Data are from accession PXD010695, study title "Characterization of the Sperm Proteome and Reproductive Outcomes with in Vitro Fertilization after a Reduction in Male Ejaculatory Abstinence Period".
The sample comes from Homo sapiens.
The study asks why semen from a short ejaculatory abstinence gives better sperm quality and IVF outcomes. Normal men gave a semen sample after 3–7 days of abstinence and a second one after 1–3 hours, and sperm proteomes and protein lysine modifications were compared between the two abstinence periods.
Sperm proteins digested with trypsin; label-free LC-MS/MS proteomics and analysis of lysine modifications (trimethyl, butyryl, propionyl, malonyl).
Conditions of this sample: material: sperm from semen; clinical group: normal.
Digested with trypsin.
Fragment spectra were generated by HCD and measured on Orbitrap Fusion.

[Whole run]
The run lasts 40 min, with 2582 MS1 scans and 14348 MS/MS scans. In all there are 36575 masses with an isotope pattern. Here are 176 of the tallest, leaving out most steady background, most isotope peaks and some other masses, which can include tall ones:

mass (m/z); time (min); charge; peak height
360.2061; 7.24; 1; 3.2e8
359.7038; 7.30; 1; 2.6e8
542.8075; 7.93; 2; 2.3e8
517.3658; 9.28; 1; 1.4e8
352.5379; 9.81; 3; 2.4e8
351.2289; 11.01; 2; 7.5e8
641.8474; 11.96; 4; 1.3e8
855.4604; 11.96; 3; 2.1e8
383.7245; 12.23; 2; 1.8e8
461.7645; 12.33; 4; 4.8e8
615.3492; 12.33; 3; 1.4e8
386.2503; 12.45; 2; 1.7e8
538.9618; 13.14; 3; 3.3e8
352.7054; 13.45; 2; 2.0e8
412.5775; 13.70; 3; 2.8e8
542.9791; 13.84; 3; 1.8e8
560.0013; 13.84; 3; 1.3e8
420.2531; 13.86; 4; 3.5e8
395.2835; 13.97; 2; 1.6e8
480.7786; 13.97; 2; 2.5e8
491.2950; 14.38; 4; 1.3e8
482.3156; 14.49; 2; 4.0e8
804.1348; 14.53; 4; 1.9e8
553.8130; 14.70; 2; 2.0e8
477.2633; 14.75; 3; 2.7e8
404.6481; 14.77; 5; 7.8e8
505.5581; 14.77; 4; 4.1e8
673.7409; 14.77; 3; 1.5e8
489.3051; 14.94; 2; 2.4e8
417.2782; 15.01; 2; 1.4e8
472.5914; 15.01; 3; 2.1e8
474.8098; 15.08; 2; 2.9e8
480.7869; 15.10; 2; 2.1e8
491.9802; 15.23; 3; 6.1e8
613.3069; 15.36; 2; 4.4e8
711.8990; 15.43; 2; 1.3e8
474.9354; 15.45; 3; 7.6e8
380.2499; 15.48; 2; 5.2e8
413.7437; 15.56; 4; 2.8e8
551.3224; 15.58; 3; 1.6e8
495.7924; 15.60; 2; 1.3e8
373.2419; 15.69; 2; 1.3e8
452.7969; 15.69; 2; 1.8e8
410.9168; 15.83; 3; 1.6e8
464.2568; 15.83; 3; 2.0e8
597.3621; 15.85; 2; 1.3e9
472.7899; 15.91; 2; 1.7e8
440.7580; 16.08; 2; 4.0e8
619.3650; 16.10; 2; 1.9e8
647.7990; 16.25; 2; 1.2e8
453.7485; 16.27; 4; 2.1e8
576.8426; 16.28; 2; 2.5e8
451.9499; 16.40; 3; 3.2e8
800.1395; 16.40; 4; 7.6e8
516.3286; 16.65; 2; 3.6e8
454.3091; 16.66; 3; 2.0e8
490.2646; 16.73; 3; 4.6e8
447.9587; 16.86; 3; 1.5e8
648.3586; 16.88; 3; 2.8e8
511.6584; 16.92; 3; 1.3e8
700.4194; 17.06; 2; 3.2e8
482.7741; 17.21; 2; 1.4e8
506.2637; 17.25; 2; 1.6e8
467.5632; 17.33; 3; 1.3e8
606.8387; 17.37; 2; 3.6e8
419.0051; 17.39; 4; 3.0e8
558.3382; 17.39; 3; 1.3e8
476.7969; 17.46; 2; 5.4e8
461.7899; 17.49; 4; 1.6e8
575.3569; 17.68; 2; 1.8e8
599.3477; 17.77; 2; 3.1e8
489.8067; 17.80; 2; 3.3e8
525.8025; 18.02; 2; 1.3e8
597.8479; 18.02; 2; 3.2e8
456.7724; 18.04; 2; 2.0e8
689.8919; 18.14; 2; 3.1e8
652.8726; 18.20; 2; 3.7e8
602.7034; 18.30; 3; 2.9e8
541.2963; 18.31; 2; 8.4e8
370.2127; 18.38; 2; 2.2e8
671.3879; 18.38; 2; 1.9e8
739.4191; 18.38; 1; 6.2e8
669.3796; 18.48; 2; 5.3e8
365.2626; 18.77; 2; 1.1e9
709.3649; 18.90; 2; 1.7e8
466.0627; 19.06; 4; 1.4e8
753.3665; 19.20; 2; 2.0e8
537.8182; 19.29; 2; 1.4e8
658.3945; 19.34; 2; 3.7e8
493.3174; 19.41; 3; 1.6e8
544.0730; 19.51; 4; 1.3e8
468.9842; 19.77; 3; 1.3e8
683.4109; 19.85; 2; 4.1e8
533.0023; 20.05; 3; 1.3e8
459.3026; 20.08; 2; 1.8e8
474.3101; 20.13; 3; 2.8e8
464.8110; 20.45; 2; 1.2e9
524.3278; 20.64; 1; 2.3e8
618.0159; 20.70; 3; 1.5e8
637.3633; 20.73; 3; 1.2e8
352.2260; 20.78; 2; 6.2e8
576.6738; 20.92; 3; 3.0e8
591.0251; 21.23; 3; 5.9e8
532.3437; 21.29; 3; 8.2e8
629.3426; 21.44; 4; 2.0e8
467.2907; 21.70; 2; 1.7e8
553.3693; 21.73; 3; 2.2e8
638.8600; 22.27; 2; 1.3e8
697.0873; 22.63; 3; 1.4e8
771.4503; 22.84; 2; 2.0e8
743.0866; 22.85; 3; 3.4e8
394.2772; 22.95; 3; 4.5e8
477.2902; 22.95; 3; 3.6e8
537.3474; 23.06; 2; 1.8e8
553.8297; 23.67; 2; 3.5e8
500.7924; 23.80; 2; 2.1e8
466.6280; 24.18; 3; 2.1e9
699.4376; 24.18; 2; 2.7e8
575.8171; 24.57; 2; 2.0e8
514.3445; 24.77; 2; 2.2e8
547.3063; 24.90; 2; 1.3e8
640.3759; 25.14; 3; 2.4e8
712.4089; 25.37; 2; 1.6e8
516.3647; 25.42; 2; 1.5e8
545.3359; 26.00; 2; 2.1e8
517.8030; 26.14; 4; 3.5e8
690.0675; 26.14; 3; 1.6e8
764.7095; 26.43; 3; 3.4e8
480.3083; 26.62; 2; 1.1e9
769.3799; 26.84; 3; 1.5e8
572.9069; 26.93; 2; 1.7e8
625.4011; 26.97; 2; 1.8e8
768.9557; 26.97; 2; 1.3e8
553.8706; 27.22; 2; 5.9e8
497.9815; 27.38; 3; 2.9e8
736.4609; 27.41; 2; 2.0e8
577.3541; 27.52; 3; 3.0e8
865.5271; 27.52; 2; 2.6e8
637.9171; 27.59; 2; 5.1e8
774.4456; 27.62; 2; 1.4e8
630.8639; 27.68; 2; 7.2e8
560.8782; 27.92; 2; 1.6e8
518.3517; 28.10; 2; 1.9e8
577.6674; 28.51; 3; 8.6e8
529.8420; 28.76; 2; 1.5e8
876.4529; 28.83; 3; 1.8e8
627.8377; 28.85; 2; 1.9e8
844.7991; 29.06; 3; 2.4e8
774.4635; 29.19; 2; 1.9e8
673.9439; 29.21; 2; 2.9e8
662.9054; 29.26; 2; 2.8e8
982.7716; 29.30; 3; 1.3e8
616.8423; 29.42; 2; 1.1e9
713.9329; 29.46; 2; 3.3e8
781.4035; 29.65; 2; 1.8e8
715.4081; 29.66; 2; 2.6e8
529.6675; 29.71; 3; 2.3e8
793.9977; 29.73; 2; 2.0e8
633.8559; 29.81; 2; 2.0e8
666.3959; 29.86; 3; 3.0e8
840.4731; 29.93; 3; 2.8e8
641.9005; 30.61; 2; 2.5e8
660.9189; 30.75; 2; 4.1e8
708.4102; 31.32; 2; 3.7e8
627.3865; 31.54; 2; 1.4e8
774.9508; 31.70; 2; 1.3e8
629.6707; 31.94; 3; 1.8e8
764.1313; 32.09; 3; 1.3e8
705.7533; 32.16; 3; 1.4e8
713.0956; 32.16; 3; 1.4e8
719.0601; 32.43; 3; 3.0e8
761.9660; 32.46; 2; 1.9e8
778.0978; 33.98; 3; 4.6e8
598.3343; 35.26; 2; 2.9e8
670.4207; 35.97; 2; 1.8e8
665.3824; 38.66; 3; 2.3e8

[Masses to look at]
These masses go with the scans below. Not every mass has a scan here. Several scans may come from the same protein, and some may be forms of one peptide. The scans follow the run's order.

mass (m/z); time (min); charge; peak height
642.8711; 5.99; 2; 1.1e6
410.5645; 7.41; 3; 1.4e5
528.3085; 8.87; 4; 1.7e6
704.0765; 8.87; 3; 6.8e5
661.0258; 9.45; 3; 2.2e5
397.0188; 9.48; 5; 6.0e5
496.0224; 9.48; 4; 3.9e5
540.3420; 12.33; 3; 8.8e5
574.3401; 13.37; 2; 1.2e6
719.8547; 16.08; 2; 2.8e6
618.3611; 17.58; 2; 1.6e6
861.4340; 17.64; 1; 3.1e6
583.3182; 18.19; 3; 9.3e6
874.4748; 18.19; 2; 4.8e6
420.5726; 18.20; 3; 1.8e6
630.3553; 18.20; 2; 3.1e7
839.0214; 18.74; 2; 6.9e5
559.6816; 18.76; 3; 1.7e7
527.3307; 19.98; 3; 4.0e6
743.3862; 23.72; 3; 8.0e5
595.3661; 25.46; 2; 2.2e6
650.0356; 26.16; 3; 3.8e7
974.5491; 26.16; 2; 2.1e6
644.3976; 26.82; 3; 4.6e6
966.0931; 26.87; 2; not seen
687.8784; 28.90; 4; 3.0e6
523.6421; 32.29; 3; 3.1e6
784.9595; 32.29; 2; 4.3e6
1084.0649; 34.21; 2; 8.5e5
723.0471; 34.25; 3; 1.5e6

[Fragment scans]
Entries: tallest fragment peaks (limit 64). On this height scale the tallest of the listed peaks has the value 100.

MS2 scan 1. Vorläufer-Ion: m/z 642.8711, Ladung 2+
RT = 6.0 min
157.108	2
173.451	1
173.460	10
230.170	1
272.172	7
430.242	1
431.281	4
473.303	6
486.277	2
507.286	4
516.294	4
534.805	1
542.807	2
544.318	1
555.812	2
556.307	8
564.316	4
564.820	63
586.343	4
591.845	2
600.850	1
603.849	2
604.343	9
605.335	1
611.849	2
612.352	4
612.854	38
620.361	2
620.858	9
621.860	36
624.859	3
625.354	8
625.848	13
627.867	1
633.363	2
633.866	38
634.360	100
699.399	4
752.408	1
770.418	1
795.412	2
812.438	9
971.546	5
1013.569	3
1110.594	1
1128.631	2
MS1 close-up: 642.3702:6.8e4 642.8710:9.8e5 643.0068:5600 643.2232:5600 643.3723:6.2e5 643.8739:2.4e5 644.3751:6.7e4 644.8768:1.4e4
Sequence: unassigned

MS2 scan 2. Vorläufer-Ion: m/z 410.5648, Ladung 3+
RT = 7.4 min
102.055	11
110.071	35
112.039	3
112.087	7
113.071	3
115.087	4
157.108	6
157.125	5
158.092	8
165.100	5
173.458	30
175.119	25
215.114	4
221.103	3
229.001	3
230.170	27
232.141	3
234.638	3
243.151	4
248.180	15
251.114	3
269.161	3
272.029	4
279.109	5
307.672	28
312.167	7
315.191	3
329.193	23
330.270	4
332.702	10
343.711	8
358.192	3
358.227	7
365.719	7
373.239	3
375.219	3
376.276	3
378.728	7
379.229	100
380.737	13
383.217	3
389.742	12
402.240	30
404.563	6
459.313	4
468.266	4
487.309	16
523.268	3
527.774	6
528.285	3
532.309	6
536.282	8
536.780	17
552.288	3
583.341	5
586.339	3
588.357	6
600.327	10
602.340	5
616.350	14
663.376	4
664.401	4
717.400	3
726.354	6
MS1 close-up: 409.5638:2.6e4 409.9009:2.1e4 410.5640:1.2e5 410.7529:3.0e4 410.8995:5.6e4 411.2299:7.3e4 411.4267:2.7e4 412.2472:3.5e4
Sequence: [+42.0106]-SK[+229.1629]EERPGR, 99%
Annotated peaks:
  307.67 y5++
  230.17 intact tag
  175.12 y1
  329.19 y3
  487.31 b2
  616.35 b3
  102.06 a1
  158.09 y1-NH3
  112.09 immonium R-NH3
  312.17 y3-NH3
  157.11 y1-H2O
  404.56 prec-H2O+++
  588.36 a3
  726.35 y6-NH3
  165.10 y3++
  459.31 a2
  243.15 y4++
  215.11 y2-NH3
  468.27 y4-NH3
  232.14 y2
  528.29 b7++
  234.64 y4-NH3++

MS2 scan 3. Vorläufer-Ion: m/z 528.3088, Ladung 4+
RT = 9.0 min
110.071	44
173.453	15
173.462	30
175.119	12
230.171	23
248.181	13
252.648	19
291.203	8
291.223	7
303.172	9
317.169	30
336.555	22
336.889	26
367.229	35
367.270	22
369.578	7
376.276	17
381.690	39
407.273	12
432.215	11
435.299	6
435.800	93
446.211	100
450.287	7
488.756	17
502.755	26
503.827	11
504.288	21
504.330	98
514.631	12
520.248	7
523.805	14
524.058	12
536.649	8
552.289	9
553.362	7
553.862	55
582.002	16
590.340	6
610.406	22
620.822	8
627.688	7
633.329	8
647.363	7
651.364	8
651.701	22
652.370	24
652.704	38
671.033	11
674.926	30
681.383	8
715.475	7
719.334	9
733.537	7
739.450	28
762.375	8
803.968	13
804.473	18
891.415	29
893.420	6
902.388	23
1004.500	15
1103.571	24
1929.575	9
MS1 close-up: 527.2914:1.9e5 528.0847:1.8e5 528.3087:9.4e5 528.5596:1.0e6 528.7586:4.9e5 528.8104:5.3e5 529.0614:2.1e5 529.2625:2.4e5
Sequence: [+229.1629]-HHEEEIVHHK[+229.1629]K[+229.1629], 99%
Annotated peaks:
  446.21 b5++
  504.33 y4++
  435.80 y3++
  553.86 y5++
  110.07 immonium H
  381.69 b4++
  367.23 b1
  674.93 y7++
  317.17 b3++
  891.42 b5
  739.45 y8++
  502.76 b6++
  336.89 y4+++ M+1
  1103.57 b7
  230.17 intact tag
  367.27 y2++
  336.56 y4+++
  610.41 y6++
  504.29 b2
  252.65 b2++
  804.47 y9++ M+1
  376.28 y1
  582.00 y10+++
  1004.50 b6
  523.81 prec-H2O++++
  803.97 y9++
  407.27 y6+++
  524.06 prec-H2O++++ M+1
  552.29 b7++
  633.33 b3
  620.82 b8++
  762.38 b4
  733.54 y2
  369.58 y5+++
  450.29 y7+++

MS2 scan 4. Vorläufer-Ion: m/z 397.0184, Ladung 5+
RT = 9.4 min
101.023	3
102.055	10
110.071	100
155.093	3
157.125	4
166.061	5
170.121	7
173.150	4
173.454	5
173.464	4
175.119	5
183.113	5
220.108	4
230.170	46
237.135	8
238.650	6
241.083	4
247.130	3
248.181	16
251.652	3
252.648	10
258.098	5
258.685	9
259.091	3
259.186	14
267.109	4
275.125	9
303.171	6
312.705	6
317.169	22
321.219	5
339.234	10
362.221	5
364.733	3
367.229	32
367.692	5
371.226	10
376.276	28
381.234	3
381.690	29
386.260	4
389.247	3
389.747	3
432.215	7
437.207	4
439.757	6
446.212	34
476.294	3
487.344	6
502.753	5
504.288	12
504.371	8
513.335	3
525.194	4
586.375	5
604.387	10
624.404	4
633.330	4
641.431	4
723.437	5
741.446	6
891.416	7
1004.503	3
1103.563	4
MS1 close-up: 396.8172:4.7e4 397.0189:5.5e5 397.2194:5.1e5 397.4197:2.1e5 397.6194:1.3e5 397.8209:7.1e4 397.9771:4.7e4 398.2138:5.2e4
Against scan 3, this peptide measures about 129.15 Da lighter. Shared peaks include that scan's b3++, b4++, b5, b5++, b6, b6++, b7 and y1. Shifted by that mass, divided by the ion's charge: scan 3's y2 to 604.39, y3++ to 371.23, y4++ to 439.76.
Sequence: [+229.1629]-HHEEEIVHHK[+100.0160]K[+229.1629], 85%; another sequence or form, 15%
Annotated peaks:
  110.07 immonium H
  230.17 intact tag
  446.21 b5++
  367.23 b1
  381.69 b4++
  376.28 y1
  317.17 b3++
  504.29 b2
  339.23 a1
  604.39 y2
  252.65 b2++
  102.06 immonium E
  371.23 y3++
  275.13 internal-HH
  237.14 internal-VH
  891.42 b5
  741.45 y3
  439.76 y4++
  723.44 y3-H2O
  586.38 y2-H2O
  502.75 b6++
  267.11 internal-HE
  241.08 internal-EE-H2O
  1103.56 b7
  525.19 internal-HEEE
  633.33 b3
  437.21 b5-H2O++
  1004.50 b6
  259.09 internal-EE
  476.29 a2
  247.13 internal-HH-CO

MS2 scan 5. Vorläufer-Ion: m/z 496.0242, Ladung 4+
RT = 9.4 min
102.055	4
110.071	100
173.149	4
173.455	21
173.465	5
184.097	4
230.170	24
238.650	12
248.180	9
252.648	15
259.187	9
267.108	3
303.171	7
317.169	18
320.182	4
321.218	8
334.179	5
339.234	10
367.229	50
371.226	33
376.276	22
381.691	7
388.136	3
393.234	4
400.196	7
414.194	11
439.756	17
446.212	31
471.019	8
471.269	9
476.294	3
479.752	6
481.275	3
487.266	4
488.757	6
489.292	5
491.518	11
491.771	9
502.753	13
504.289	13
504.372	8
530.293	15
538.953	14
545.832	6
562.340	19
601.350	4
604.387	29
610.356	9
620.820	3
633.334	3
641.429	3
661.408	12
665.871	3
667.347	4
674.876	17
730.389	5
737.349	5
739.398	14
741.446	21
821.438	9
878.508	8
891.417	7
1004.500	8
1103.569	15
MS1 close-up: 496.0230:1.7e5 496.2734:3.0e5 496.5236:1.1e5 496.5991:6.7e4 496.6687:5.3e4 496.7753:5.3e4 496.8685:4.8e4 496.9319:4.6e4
The same neutral mass as scan 4, in a different charge state and at about the same time. Recurring here: scan 4's b6, b6++, b7, y1, y2, y3, y3++ and y4++.
Sequence: [+229.1629]-HHEEEIVHHK[+100.0160]K[+229.1629], 90%
Annotated peaks:
  110.07 immonium H
  367.23 b1
  371.23 y3++
  446.21 b5++
  604.39 y2
  230.17 intact tag
  376.28 y1
  741.45 y3
  317.17 b3++
  674.88 y8++
  439.76 y4++
  252.65 b2++
  1103.57 b7
  739.40 y9++
  538.95 y10+++
  502.75 b6++
  504.29 b2
  491.52 prec-H2O++++
  339.23 a1
  491.77 prec-NH3++++
  610.36 y7++
  1004.50 b6
  878.51 y4
  381.69 b4++
  891.42 b5
  545.83 y6++
  489.29 y5++
  730.39 y9-H2O++
  601.35 y7-H2O++
  102.06 immonium E
  476.29 a2
  388.14 internal-EEE
  267.11 internal-HE
  665.87 y8-H2O++
  633.33 b3
  620.82 b8++

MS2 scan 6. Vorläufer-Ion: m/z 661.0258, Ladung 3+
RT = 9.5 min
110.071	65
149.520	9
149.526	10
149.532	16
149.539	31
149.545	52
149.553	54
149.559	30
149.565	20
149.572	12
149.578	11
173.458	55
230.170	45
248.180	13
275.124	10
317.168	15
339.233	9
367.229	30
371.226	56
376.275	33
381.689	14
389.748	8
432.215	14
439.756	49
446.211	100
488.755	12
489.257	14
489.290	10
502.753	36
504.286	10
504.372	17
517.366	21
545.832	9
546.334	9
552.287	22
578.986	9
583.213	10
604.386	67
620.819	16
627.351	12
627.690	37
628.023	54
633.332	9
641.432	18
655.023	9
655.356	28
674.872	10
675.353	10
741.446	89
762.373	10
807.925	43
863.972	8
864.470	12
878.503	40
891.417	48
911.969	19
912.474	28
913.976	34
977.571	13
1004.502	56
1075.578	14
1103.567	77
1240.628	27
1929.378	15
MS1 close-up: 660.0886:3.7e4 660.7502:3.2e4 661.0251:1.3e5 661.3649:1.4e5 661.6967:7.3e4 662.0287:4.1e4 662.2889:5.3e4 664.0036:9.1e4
The same neutral mass as scan 4, in a different charge state and at about the same time. Recurring here: that scan's b6, b6++, b7, y1, y2, y3, y3++ and y4++.
Sequence: [+229.1629]-HHEEEIVHHK[+100.0160]K[+229.1629], 90%
Annotated peaks:
  446.21 b5++
  741.45 y3
  1103.57 b7
  604.39 y2
  110.07 immonium H
  1004.50 b6
  371.23 y3++
  439.76 y4++
  891.42 b5
  230.17 intact tag
  807.93 y10++
  878.50 y4
  502.75 b6++
  376.28 y1
  367.23 b1
  655.36 prec-NH3+++
  1240.63 b8
  552.29 b7++
  620.82 b8++
  317.17 b3++
  1075.58 a7
  381.69 b4++
  977.57 y5
  674.87 y8++
  275.12 internal-HH
  504.29 b2
  762.37 b4
  489.29 y5++
  655.02 prec-H2O+++
  633.33 b3
  339.23 a1
  546.33 y6++ M+1
  545.83 y6++

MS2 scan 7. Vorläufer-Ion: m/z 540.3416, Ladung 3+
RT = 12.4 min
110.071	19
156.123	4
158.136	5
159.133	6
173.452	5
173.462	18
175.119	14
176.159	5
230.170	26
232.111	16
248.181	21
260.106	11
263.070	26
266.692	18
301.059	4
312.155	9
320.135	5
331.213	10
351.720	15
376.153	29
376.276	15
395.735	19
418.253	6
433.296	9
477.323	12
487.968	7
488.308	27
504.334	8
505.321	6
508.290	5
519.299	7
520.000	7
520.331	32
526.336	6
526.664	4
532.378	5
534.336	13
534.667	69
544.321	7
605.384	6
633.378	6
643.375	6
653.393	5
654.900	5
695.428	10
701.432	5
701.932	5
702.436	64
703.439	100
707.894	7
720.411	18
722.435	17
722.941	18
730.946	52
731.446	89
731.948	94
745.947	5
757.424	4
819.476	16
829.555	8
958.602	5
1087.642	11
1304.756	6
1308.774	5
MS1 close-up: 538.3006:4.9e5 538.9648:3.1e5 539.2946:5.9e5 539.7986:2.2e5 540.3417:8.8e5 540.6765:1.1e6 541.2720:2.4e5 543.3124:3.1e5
Sequence: [+229.1629]-EK[+229.1629]IEEK[+229.1629]R, 20%; [+229.1629]-LK[+229.1629]EEEK[+229.1629]R, 20%; [+229.1629]-IK[+229.1629]EEEK[+229.1629]R, 20%; another sequence or form, 40%
Annotated peaks for the first candidate:
  534.67 prec-NH3+++
  230.17 intact tag
  395.74 y4++
  266.69 y2++
  175.12 y1
  534.34 prec-H2O+++
  1087.64 b5
  331.21 y3++
  829.56 b3
  544.32 b5++
  958.60 b4
  532.38 y2

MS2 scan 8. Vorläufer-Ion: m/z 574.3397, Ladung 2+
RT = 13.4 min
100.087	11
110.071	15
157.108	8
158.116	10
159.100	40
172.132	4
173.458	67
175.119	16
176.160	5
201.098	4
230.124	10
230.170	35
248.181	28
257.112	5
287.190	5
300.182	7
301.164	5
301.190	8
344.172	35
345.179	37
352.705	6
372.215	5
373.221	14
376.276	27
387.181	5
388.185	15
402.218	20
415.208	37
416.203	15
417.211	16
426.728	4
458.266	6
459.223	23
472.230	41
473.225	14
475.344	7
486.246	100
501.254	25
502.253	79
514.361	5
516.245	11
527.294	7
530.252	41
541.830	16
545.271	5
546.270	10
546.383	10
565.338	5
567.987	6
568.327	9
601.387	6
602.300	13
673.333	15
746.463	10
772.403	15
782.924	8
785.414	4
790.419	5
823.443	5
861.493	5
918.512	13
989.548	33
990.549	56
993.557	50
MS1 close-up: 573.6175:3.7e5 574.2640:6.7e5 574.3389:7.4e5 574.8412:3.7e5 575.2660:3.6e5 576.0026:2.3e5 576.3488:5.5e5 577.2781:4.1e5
Sequence: [+229.1629]-GDAEAVK[+229.1629], 90%
Annotated peaks:
  230.17 intact tag
  376.28 y1
  402.22 b2
  673.33 b5
  772.40 b6
  602.30 b4
  746.46 y5
  546.38 y3
  475.34 y2
  565.34 prec-H2O++
  287.19 b1
  861.49 y6

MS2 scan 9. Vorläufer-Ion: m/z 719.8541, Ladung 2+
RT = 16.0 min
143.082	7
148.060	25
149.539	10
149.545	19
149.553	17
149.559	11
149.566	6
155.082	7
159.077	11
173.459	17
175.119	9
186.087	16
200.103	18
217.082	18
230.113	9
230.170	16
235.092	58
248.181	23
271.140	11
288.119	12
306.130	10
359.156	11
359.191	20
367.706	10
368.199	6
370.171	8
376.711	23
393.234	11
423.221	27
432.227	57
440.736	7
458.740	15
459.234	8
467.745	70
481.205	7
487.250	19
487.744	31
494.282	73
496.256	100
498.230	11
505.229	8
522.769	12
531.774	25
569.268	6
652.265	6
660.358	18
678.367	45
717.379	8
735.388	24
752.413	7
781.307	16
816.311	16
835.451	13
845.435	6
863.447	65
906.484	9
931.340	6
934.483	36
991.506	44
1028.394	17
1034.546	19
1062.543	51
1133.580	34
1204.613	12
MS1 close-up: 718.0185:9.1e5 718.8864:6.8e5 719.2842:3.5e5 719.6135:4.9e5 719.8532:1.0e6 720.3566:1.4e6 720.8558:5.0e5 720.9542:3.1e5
Sequence: [+229.1629]-YTPSGQAGAAASE, 99%
Annotated peaks:
  494.28 b2
  863.45 b6
  235.09 y2
  1062.54 b9
  678.37 b4
  991.51 b8
  934.48 b7
  1133.58 b10
  148.06 y1
  735.39 b5
  1034.55 a9
  200.10 internal-QA
  660.36 b4-H2O
  217.08 y2-H2O
  186.09 internal-GQ
  230.17 intact tag
  835.45 a6
  288.12 y3-H2O
  1204.61 b11
  271.14 internal-AGAA
  498.23 internal-PSGQAG
  359.16 y4-H2O
  393.23 b1
  159.08 internal-AS
  306.13 y3
  906.48 a7
  230.11 internal-AAS
  717.38 b5-H2O
  505.23 y6
  370.17 internal-PSGQ
  143.08 internal-AA
  845.44 b6-H2O

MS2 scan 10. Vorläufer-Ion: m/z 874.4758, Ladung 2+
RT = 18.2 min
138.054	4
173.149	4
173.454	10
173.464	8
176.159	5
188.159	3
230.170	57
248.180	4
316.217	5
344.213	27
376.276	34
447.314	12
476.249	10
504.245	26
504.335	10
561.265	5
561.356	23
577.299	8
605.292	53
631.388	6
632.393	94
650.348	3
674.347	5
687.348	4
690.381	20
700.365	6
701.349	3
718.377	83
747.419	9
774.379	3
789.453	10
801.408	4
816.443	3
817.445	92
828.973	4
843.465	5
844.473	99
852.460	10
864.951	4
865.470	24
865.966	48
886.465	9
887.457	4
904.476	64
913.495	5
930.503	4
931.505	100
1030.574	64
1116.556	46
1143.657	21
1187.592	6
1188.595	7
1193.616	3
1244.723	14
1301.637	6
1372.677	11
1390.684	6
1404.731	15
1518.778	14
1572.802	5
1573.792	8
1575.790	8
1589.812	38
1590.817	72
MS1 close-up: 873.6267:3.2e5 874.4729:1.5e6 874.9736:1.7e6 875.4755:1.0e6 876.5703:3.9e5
Sequence: [+229.1629]-NC[+57.0215]TIVSPDAGGAK[+229.1629], 99%
Annotated peaks:
  931.51 y8
  844.47 y7
  632.39 y5
  817.45 b5
  718.38 b4
  1030.57 y9
  904.48 b6
  230.17 intact tag
  605.29 b3
  865.97 prec-NH3++
  1116.56 b8
  376.28 y1
  344.21 b1
  504.25 b2
  865.47 prec-H2O++
  561.36 y4
  1143.66 y10
  690.38 a4
  1404.73 y12
  447.31 y2
  1372.68 b12
  504.34 y3
  476.25 a2
  789.45 a5
  886.47 b6-H2O
  747.42 y6
  577.30 a3
  1188.60 b9 M+1
  1187.59 b9
  1301.64 b11
  700.37 b4-H2O
  316.22 a1
  913.50 y8-H2O
  887.46 b6-NH3
  701.35 b4-NH3

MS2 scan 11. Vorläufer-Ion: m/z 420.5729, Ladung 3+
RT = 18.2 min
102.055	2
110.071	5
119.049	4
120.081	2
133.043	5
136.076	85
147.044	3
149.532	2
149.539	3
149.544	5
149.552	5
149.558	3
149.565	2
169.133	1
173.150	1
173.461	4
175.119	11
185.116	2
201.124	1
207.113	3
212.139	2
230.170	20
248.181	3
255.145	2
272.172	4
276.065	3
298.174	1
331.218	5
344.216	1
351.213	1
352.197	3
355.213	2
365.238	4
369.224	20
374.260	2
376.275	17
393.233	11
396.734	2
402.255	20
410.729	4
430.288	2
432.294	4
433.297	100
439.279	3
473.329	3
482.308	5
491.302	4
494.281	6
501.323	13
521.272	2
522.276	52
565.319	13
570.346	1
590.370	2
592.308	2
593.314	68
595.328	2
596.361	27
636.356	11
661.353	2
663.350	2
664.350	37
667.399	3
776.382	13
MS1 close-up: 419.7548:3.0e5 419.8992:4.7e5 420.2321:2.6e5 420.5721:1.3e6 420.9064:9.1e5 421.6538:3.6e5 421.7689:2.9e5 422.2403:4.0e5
Sequence: [+229.1629]-YEAAYGK[+229.1629], 99%
Annotated peaks:
  433.30 y2
  136.08 immonium Y
  593.31 b3
  522.28 b2
  664.35 b4
  596.36 y3
  230.17 intact tag
  376.28 y1
  565.32 a3
  636.36 a4
  393.23 b1
  494.28 a2
  365.24 a1
  667.40 y4
  102.06 immonium E

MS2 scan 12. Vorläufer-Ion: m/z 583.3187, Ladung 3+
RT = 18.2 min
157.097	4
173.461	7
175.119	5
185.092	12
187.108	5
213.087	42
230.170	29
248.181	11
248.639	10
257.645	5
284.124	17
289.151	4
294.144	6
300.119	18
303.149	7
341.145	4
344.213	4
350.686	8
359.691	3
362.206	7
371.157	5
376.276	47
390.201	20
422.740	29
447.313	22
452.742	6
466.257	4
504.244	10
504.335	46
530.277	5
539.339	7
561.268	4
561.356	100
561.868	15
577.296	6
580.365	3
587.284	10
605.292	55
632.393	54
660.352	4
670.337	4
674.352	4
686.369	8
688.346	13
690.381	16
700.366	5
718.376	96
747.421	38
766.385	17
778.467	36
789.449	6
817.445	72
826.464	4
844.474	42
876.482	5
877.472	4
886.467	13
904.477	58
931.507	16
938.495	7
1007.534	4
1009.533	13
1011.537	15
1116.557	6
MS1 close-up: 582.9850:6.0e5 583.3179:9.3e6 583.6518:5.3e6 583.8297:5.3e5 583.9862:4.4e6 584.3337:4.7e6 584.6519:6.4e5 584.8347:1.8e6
The same neutral mass as scan 10, at another charge and at about the same time. Shared peaks include scan 10's y1, y2, y3, y4, y5, y6, y7 and y8.
Sequence: [+229.1629]-NC[+57.0215]TIVSPDAGGAK[+229.1629], 99%
Annotated peaks:
  561.36 y4
  718.38 b4
  817.45 b5
  904.48 b6
  605.29 b3
  632.39 y5
  376.28 y1
  504.34 y3
  844.47 y7
  213.09 internal-PD
  747.42 y6
  422.74 y7++
  230.17 intact tag
  447.31 y2
  300.12 internal-SPD
  284.12 internal-PDA
  931.51 y8
  690.38 a4
  886.47 b6-H2O
  185.09 internal-SP
  587.28 b3-H2O
  504.24 b2
  577.30 a3
  1116.56 b8
  789.45 a5
  876.48 a6
  187.11 internal-VS
  700.37 b4-H2O
  371.16 internal-SPDA
  344.21 b1
  466.26 y8++
  826.46 y7-H2O
  157.10 internal-SP-CO
  341.15 internal-PDAG

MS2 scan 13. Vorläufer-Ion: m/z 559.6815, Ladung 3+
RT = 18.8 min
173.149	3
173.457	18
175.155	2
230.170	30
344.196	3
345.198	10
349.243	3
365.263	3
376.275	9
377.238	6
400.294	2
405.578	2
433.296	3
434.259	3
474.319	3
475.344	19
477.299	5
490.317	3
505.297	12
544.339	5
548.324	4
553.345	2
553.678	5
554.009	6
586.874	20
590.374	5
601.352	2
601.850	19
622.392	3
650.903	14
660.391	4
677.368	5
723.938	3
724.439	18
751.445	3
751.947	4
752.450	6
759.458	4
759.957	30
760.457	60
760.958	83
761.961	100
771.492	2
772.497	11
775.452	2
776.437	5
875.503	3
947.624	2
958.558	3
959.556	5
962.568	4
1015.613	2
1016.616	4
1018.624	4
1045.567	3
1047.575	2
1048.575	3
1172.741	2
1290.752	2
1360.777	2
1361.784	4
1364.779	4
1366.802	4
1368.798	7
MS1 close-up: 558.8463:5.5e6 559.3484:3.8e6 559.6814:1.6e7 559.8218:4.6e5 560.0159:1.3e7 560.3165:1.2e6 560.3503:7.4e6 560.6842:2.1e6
Sequence: [+229.1629]-FGAPQK[+229.1629]DVK[+229.1629], 99%
Annotated peaks:
  230.17 intact tag
  586.87 y6++
  475.34 y2
  601.85 b7++
  650.90 y8++
  505.30 b3
  376.28 y1
  377.24 b1
  554.01 prec-NH3+++
  553.68 prec-H2O+++
  544.34 b6++
  477.30 a3
  590.37 y3
  349.24 a1
  622.39 y7++
  434.26 b2
  474.32 y4++
  1172.74 y6
  947.62 y4
  601.35 internal-QK[+229.1629]D

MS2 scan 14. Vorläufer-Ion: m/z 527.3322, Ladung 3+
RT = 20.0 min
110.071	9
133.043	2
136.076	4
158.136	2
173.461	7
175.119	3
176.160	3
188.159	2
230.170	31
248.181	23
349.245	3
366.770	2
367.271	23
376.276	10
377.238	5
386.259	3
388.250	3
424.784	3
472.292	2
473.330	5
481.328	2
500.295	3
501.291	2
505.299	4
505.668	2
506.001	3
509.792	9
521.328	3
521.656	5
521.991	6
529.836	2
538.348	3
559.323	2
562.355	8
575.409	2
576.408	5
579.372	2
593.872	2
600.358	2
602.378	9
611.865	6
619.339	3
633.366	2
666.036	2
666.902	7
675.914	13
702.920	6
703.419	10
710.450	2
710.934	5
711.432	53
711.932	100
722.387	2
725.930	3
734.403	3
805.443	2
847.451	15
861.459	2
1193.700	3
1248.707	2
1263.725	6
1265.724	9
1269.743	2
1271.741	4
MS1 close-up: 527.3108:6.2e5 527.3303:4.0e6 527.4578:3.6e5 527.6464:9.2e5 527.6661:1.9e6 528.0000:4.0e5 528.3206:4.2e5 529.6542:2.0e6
Sequence: [+229.1629]-FQNLDK[+229.1629]K[+229.1629], 99%
Annotated peaks:
  230.17 intact tag
  367.27 y2++
  847.45 b5
  376.28 y1
  602.38 y6++
  521.99 prec-NH3+++ M+1
  521.66 prec-NH3+++
  377.24 b1
  505.30 b2
  521.33 prec-H2O+++
  619.34 b3
  538.35 y5++
  424.78 y3++
  349.25 a1
  481.33 y4++
  529.84 y5-NH3++

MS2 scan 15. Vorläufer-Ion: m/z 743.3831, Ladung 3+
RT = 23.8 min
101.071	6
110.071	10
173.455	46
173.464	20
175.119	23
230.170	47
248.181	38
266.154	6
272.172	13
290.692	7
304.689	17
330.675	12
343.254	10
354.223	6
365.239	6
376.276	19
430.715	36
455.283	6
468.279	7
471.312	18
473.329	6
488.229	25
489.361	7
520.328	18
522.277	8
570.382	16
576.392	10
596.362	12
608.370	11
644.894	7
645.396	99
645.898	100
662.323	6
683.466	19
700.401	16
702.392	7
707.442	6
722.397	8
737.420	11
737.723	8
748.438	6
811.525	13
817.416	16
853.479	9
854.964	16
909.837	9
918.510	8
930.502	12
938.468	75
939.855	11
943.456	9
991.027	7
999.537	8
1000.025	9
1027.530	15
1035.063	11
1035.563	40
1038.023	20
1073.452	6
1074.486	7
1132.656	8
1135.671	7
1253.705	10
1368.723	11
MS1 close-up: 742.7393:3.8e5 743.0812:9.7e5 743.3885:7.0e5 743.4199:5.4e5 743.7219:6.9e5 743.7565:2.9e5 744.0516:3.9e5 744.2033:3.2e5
Sequence: [+229.1629]-IQVLQQQADDAEERAER, 85%; another sequence or form, 15%
Annotated peaks:
  230.17 intact tag
  430.72 y7++
  488.23 y8++
  175.12 y1
  683.47 b4
  471.31 b2
  570.38 b3
  1027.53 b16++
  811.53 b5
  330.68 y5++
  1368.72 b10
  343.25 b1
  1253.71 b9
  943.46 y16++
  266.15 y4++
  101.07 immonium Q
  1073.45 y9-NH3
Probable co-eluting peptide: [+229.1629]-YESLTDPSK[+229.1629]LDSGK[+229.1629] (3+), giving y1 376.28, y3 520.33, b2 522.28, b4 722.40, y5 748.44, b6 938.47

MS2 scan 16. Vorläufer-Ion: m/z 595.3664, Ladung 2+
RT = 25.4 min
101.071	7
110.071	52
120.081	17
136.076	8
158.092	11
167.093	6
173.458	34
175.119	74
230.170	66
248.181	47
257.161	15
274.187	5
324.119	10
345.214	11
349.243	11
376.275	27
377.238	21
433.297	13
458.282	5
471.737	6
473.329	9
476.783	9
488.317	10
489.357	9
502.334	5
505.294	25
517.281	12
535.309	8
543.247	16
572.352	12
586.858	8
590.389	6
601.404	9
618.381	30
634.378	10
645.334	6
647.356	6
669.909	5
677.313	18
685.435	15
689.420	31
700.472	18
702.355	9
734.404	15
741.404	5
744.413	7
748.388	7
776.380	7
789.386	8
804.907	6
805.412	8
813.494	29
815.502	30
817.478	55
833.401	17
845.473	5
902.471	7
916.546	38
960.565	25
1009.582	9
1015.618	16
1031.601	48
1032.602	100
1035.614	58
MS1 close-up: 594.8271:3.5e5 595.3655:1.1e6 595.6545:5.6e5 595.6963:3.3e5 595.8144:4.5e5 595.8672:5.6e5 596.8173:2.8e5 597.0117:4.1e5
Sequence: [+229.1629]-FQIAQVVR, 99%
Annotated peaks:
  175.12 y1
  230.17 intact tag
  817.48 b5
  916.55 b6
  689.42 b4
  618.38 b3
  813.49 y7
  505.29 b2
  377.24 b1
  120.08 immonium F
  1015.62 b7
  685.44 y6
  257.16 y2-NH3
  572.35 y5
  349.24 a1
  158.09 y1-NH3
  586.86 prec-NH3++
  101.07 immonium Q
  590.39 a3
  274.19 y2
Probable co-eluting peptide: [+229.1629]-ATDC[+57.0215]VGHDVVTLLR (3+), giving y4 502.33, b3 517.28, y5 601.40, b4 677.31, y6 700.47, b5 776.38, y7 815.50, b6 833.40, y9 1009.58

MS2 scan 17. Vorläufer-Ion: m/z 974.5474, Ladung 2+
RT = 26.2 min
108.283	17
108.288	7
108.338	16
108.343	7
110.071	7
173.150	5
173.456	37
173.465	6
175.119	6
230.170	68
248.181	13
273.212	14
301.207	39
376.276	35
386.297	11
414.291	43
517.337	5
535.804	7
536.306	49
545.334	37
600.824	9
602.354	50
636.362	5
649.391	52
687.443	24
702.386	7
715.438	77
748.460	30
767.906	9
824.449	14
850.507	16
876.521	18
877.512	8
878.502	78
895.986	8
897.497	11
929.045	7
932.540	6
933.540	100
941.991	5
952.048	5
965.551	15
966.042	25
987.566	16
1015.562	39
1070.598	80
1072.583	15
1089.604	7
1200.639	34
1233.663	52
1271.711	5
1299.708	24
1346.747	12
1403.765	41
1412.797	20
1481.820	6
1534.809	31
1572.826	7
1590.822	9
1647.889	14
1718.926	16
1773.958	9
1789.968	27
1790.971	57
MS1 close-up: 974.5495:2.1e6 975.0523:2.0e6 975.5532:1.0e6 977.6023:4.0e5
Sequence: [+229.1629]-ALMGLYHGQVLC[+57.0215]K[+229.1629], 99%
Annotated peaks:
  933.54 y6
  1070.60 y7
  878.50 b6
  715.44 b5
  230.17 intact tag
  649.39 y3
  1233.66 y8
  602.35 b4
  536.31 y2
  414.29 b2
  1403.77 y10
  301.21 b1
  1015.56 b7
  545.33 b3
  376.28 y1
  1200.64 b9
  1534.81 y11
  748.46 y4
  966.04 prec-NH3++
  687.44 a5
  1299.71 b10
  1412.80 b11
  876.52 y5
  987.57 a7
  850.51 a6
  1072.58 b8
  965.55 prec-H2O++
  273.21 a1
  824.45 y12++
  1647.89 y12
  1346.75 y9
  386.30 a2
  600.82 b9++
  767.91 y11++
  1572.83 b12
  535.80 y7++
  110.07 immonium H
  702.39 y10++
  517.34 a3
  1271.71 a10

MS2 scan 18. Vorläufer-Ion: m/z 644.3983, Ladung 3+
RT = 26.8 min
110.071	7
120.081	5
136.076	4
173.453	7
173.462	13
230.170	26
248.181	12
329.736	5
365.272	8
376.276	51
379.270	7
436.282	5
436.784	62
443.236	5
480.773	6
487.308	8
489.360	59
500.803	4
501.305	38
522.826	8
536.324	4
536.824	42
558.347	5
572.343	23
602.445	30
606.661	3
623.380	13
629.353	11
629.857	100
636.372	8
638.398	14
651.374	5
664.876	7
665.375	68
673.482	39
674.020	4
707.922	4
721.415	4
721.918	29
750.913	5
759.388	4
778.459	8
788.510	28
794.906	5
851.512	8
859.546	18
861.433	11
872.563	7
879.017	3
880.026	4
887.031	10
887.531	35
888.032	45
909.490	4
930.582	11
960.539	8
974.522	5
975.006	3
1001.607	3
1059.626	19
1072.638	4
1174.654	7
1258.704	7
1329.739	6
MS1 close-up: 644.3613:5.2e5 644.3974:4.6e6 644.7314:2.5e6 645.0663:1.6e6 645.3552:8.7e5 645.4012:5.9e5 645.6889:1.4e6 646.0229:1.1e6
Sequence: [+229.1629]-K[+229.1629]AVDEAADALLK[+229.1629], 99%
Annotated peaks:
  629.86 b8++
  665.38 b9++
  436.78 b4++
  489.36 y2
  376.28 y1
  536.82 b6++
  673.48 y4
  501.31 b5++
  602.45 y3
  721.92 b10++
  788.51 y5
  230.17 intact tag
  572.34 b7++
  1059.63 y8
  859.55 y6
  638.40 prec-H2O+++
  930.58 y7
  778.46 b11++
  379.27 b3++
  1258.70 b8
  1174.65 y9
  872.56 b4
  1329.74 b9
  329.74 b2++
  1072.64 b6
  1001.61 b5

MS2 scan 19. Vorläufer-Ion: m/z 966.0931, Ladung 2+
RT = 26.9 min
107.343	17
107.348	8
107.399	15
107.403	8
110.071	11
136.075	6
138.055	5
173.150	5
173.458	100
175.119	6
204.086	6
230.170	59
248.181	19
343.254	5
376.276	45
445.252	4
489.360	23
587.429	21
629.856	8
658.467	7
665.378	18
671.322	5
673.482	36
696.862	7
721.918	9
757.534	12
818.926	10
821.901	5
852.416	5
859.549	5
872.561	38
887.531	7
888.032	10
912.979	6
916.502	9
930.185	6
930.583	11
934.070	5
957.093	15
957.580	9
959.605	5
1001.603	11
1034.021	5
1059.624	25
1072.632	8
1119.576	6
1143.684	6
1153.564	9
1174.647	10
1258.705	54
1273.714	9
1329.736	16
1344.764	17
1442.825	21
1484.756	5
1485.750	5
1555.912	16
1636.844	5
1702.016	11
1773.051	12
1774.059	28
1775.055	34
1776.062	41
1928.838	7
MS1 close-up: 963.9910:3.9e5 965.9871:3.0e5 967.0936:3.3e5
Same neutral mass as scan 18, in a different charge state and at about the same time. Recurring here: scan 18's b10++, y1, y2, y4, y6, y7, y8 and y9.
Sequence: [+229.1629]-K[+229.1629]AVDEAADALLK[+229.1629], 99%
Annotated peaks:
  230.17 intact tag
  1258.71 b8
  376.28 y1
  872.56 b4
  673.48 y4
  1059.62 y8
  489.36 y2
  587.43 b1
  1442.83 b10
  665.38 b9++
  1344.76 y11
  1555.91 b11
  1329.74 b9
  957.09 prec-H2O++
  757.53 b3
  930.58 y7
  1001.60 b5
  1174.65 y9
  957.58 prec-NH3++
  721.92 b10++
  1273.71 y10
  629.86 b8++
  1072.63 b6
  658.47 b2
  1143.68 b7
  859.55 y6

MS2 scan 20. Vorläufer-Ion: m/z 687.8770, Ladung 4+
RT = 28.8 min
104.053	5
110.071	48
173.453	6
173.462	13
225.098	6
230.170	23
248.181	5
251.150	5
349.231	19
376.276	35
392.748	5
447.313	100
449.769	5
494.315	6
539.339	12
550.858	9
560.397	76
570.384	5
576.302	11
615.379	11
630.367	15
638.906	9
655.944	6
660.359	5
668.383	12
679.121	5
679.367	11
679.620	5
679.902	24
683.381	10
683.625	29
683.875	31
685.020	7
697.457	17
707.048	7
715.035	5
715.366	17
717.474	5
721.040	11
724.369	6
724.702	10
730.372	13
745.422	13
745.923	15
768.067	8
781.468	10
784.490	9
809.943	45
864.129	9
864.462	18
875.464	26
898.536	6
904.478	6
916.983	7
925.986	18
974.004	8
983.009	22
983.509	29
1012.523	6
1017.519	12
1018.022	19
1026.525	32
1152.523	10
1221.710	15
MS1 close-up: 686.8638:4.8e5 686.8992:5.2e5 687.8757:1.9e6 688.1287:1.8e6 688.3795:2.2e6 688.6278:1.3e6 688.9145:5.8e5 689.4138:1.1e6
Sequence: [+229.1629]-TALDK[+229.1629]IEEMEMTNSHLAK[+229.1629], 99%
Annotated peaks:
  447.31 y2
  560.40 y3
  110.07 immonium H
  809.94 b10++
  376.28 y1
  1026.53 b14++
  683.88 prec-NH3++++ M+1
  983.51 b13++ M+1
  683.63 prec-NH3++++
  875.46 b11++
  679.90 b8++
  230.17 intact tag
  983.01 b13++
  1018.02 b14-H2O++ M+1
  349.23 y4++
  925.99 b12++
  697.46 y4
  745.92 b9++ M+1
  630.37 b4
  745.42 b9++
  730.37 b15+++
  1017.52 b14-H2O++
  615.38 b7++
  683.38 prec-H2O++++
  550.86 b6++
  784.49 y5
  974.00 b13-H2O++
  768.07 b16+++
  916.98 b12-H2O++
  707.05 y14+++
  898.54 y6
  225.10 internal-SH
  494.32 b5++
  104.05 immonium M
  392.75 y5++
  449.77 y6++
  251.15 internal-HL

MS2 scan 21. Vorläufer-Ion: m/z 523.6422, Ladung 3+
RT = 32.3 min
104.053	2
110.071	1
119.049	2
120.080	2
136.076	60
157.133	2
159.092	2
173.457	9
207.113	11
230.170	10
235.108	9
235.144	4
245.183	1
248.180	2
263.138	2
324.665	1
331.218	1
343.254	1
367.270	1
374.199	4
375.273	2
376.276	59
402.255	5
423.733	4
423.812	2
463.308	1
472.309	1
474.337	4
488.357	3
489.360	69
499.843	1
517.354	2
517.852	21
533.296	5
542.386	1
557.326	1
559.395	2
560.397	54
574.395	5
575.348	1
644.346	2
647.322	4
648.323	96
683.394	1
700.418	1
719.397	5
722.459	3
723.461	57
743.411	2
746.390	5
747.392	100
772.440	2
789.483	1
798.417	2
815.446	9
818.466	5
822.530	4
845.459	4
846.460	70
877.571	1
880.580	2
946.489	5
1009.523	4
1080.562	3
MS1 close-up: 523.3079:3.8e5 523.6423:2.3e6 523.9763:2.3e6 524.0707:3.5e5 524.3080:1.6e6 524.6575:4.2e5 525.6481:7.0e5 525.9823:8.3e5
Sequence: [+229.1629]-TAMDVVYALK[+229.1629], 99%
Annotated peaks:
  747.39 b5
  648.32 b4
  846.46 b6
  489.36 y2
  136.08 immonium Y
  376.28 y1
  723.46 y4
  560.40 y3
  207.11 internal-YA-CO
  230.17 intact tag
  235.11 internal-YA
  533.30 b3
  719.40 a5
  818.47 a6
  402.26 b2
  1009.52 b7
  822.53 y5
  235.14 internal-VY-CO
  1080.56 b8
  263.14 internal-VY
  104.05 immonium M
  331.22 b1
  245.18 y2++
  542.39 y3-H2O

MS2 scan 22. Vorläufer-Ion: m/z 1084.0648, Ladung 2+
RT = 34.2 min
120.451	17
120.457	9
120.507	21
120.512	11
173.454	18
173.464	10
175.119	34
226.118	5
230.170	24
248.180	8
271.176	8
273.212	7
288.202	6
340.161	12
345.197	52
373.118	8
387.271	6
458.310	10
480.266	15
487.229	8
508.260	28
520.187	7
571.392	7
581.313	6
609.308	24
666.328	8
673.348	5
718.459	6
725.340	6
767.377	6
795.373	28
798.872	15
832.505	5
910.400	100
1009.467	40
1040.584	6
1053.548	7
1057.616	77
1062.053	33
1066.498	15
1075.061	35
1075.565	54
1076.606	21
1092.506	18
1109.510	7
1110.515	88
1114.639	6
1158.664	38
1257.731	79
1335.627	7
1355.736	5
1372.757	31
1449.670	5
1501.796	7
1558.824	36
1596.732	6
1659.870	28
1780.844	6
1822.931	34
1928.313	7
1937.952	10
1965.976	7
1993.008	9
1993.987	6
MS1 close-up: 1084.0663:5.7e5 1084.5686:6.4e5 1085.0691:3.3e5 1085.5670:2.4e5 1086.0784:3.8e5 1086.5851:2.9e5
Sequence: [+229.1629]-DYTGEDVTPQNFLAVLR, 99%
Annotated peaks:
  910.40 b6
  1110.52 b8
  1257.73 y11
  1057.62 y9
  1075.57 prec-H2O++ M+1
  345.20 b1
  1009.47 b7
  1158.66 y10
  1558.82 y14
  1075.06 prec-H2O++
  1822.93 y16
  175.12 y1
  1372.76 y12
  508.26 b2
  795.37 b5
  1659.87 y15
  230.17 intact tag
  609.31 b3
  1092.51 b8-H2O
  480.27 a2
  340.16 internal-PQN
  458.31 y4
  1993.01 b16
  666.33 b4
  487.23 internal-PQNF
  271.18 y2-NH3
  1335.63 b10
  571.39 y5
  1501.80 y13
  288.20 y2
  1596.73 b12
  581.31 a3
  767.38 a5
  1040.58 y9-NH3
  1780.84 b14
  387.27 y3
  718.46 y6
  1449.67 b11
  1355.74 y12-NH3
  226.12 internal-PQ
  832.51 y7

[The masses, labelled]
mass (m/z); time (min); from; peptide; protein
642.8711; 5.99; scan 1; unlabelled; -
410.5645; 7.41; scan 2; [+42.0106]-SK[+229.1629]EERPGR; AACS
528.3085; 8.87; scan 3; [+229.1629]-HHEEEIVHHK[+229.1629]K[+229.1629]; ATP5IF1
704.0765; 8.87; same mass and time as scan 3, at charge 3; [+229.1629]-HHEEEIVHHK[+229.1629]K[+229.1629]; ATP5IF1
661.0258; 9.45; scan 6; [+229.1629]-HHEEEIVHHK[+100.0160]K[+229.1629]; ATP5IF1
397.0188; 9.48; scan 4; [+229.1629]-HHEEEIVHHK[+100.0160]K[+229.1629]; ATP5IF1
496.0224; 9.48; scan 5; [+229.1629]-HHEEEIVHHK[+100.0160]K[+229.1629]; ATP5IF1
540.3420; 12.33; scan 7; [+229.1629]-EK[+229.1629]IEEK[+229.1629]R (only a guess); -
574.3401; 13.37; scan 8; [+229.1629]-GDAEAVK[+229.1629]; LGMN
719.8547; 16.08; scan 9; [+229.1629]-YTPSGQAGAAASE; ALDOA
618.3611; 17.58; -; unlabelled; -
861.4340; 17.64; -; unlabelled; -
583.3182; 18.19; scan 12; [+229.1629]-NC[+57.0215]TIVSPDAGGAK[+229.1629]; PRPS1
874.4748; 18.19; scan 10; [+229.1629]-NC[+57.0215]TIVSPDAGGAK[+229.1629]; PRPS1
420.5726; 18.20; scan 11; [+229.1629]-YEAAYGK[+229.1629]; HADHA
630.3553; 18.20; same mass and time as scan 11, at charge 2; [+229.1629]-YEAAYGK[+229.1629]; HADHA
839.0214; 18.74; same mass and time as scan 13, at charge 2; [+229.1629]-FGAPQK[+229.1629]DVK[+229.1629]; HADHA
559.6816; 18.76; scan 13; [+229.1629]-FGAPQK[+229.1629]DVK[+229.1629]; HADHA
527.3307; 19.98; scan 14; [+229.1629]-FQNLDK[+229.1629]K[+229.1629]; ARPC1B
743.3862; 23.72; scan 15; [+229.1629]-IQVLQQQADDAEERAER; TPM3 (or a close relative)
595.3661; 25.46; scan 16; [+229.1629]-FQIAQVVR; NT5C3B
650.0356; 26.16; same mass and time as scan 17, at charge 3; [+229.1629]-ALMGLYHGQVLC[+57.0215]K[+229.1629]; HADHA
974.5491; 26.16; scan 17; [+229.1629]-ALMGLYHGQVLC[+57.0215]K[+229.1629]; HADHA
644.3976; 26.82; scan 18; [+229.1629]-K[+229.1629]AVDEAADALLK[+229.1629]; IMMT
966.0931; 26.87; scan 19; [+229.1629]-K[+229.1629]AVDEAADALLK[+229.1629]; IMMT
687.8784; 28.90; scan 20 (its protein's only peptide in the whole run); [+229.1629]-TALDK[+229.1629]IEEMEMTNSHLAK[+229.1629]; LRRFIP2 (rests on one peptide)
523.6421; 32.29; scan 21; [+229.1629]-TAMDVVYALK[+229.1629]; H4C1
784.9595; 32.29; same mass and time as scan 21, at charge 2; [+229.1629]-TAMDVVYALK[+229.1629]; H4C1
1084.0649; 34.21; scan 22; [+229.1629]-DYTGEDVTPQNFLAVLR; LGMN
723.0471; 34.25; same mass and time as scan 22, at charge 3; [+229.1629]-DYTGEDVTPQNFLAVLR; LGMN

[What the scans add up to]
- Scans 8 and 22: 2 peptides of Legumain (LGMN, Q99538). These scans cover residues 102-125 of its 433 residues.
- Scans 11, 13 and 17: 3 peptides of Trifunctional enzyme subunit alpha, mitochondrial (HADHA, P40939). These scans cover residues 338-350, 354-362 and 736-742 of its 763 residues.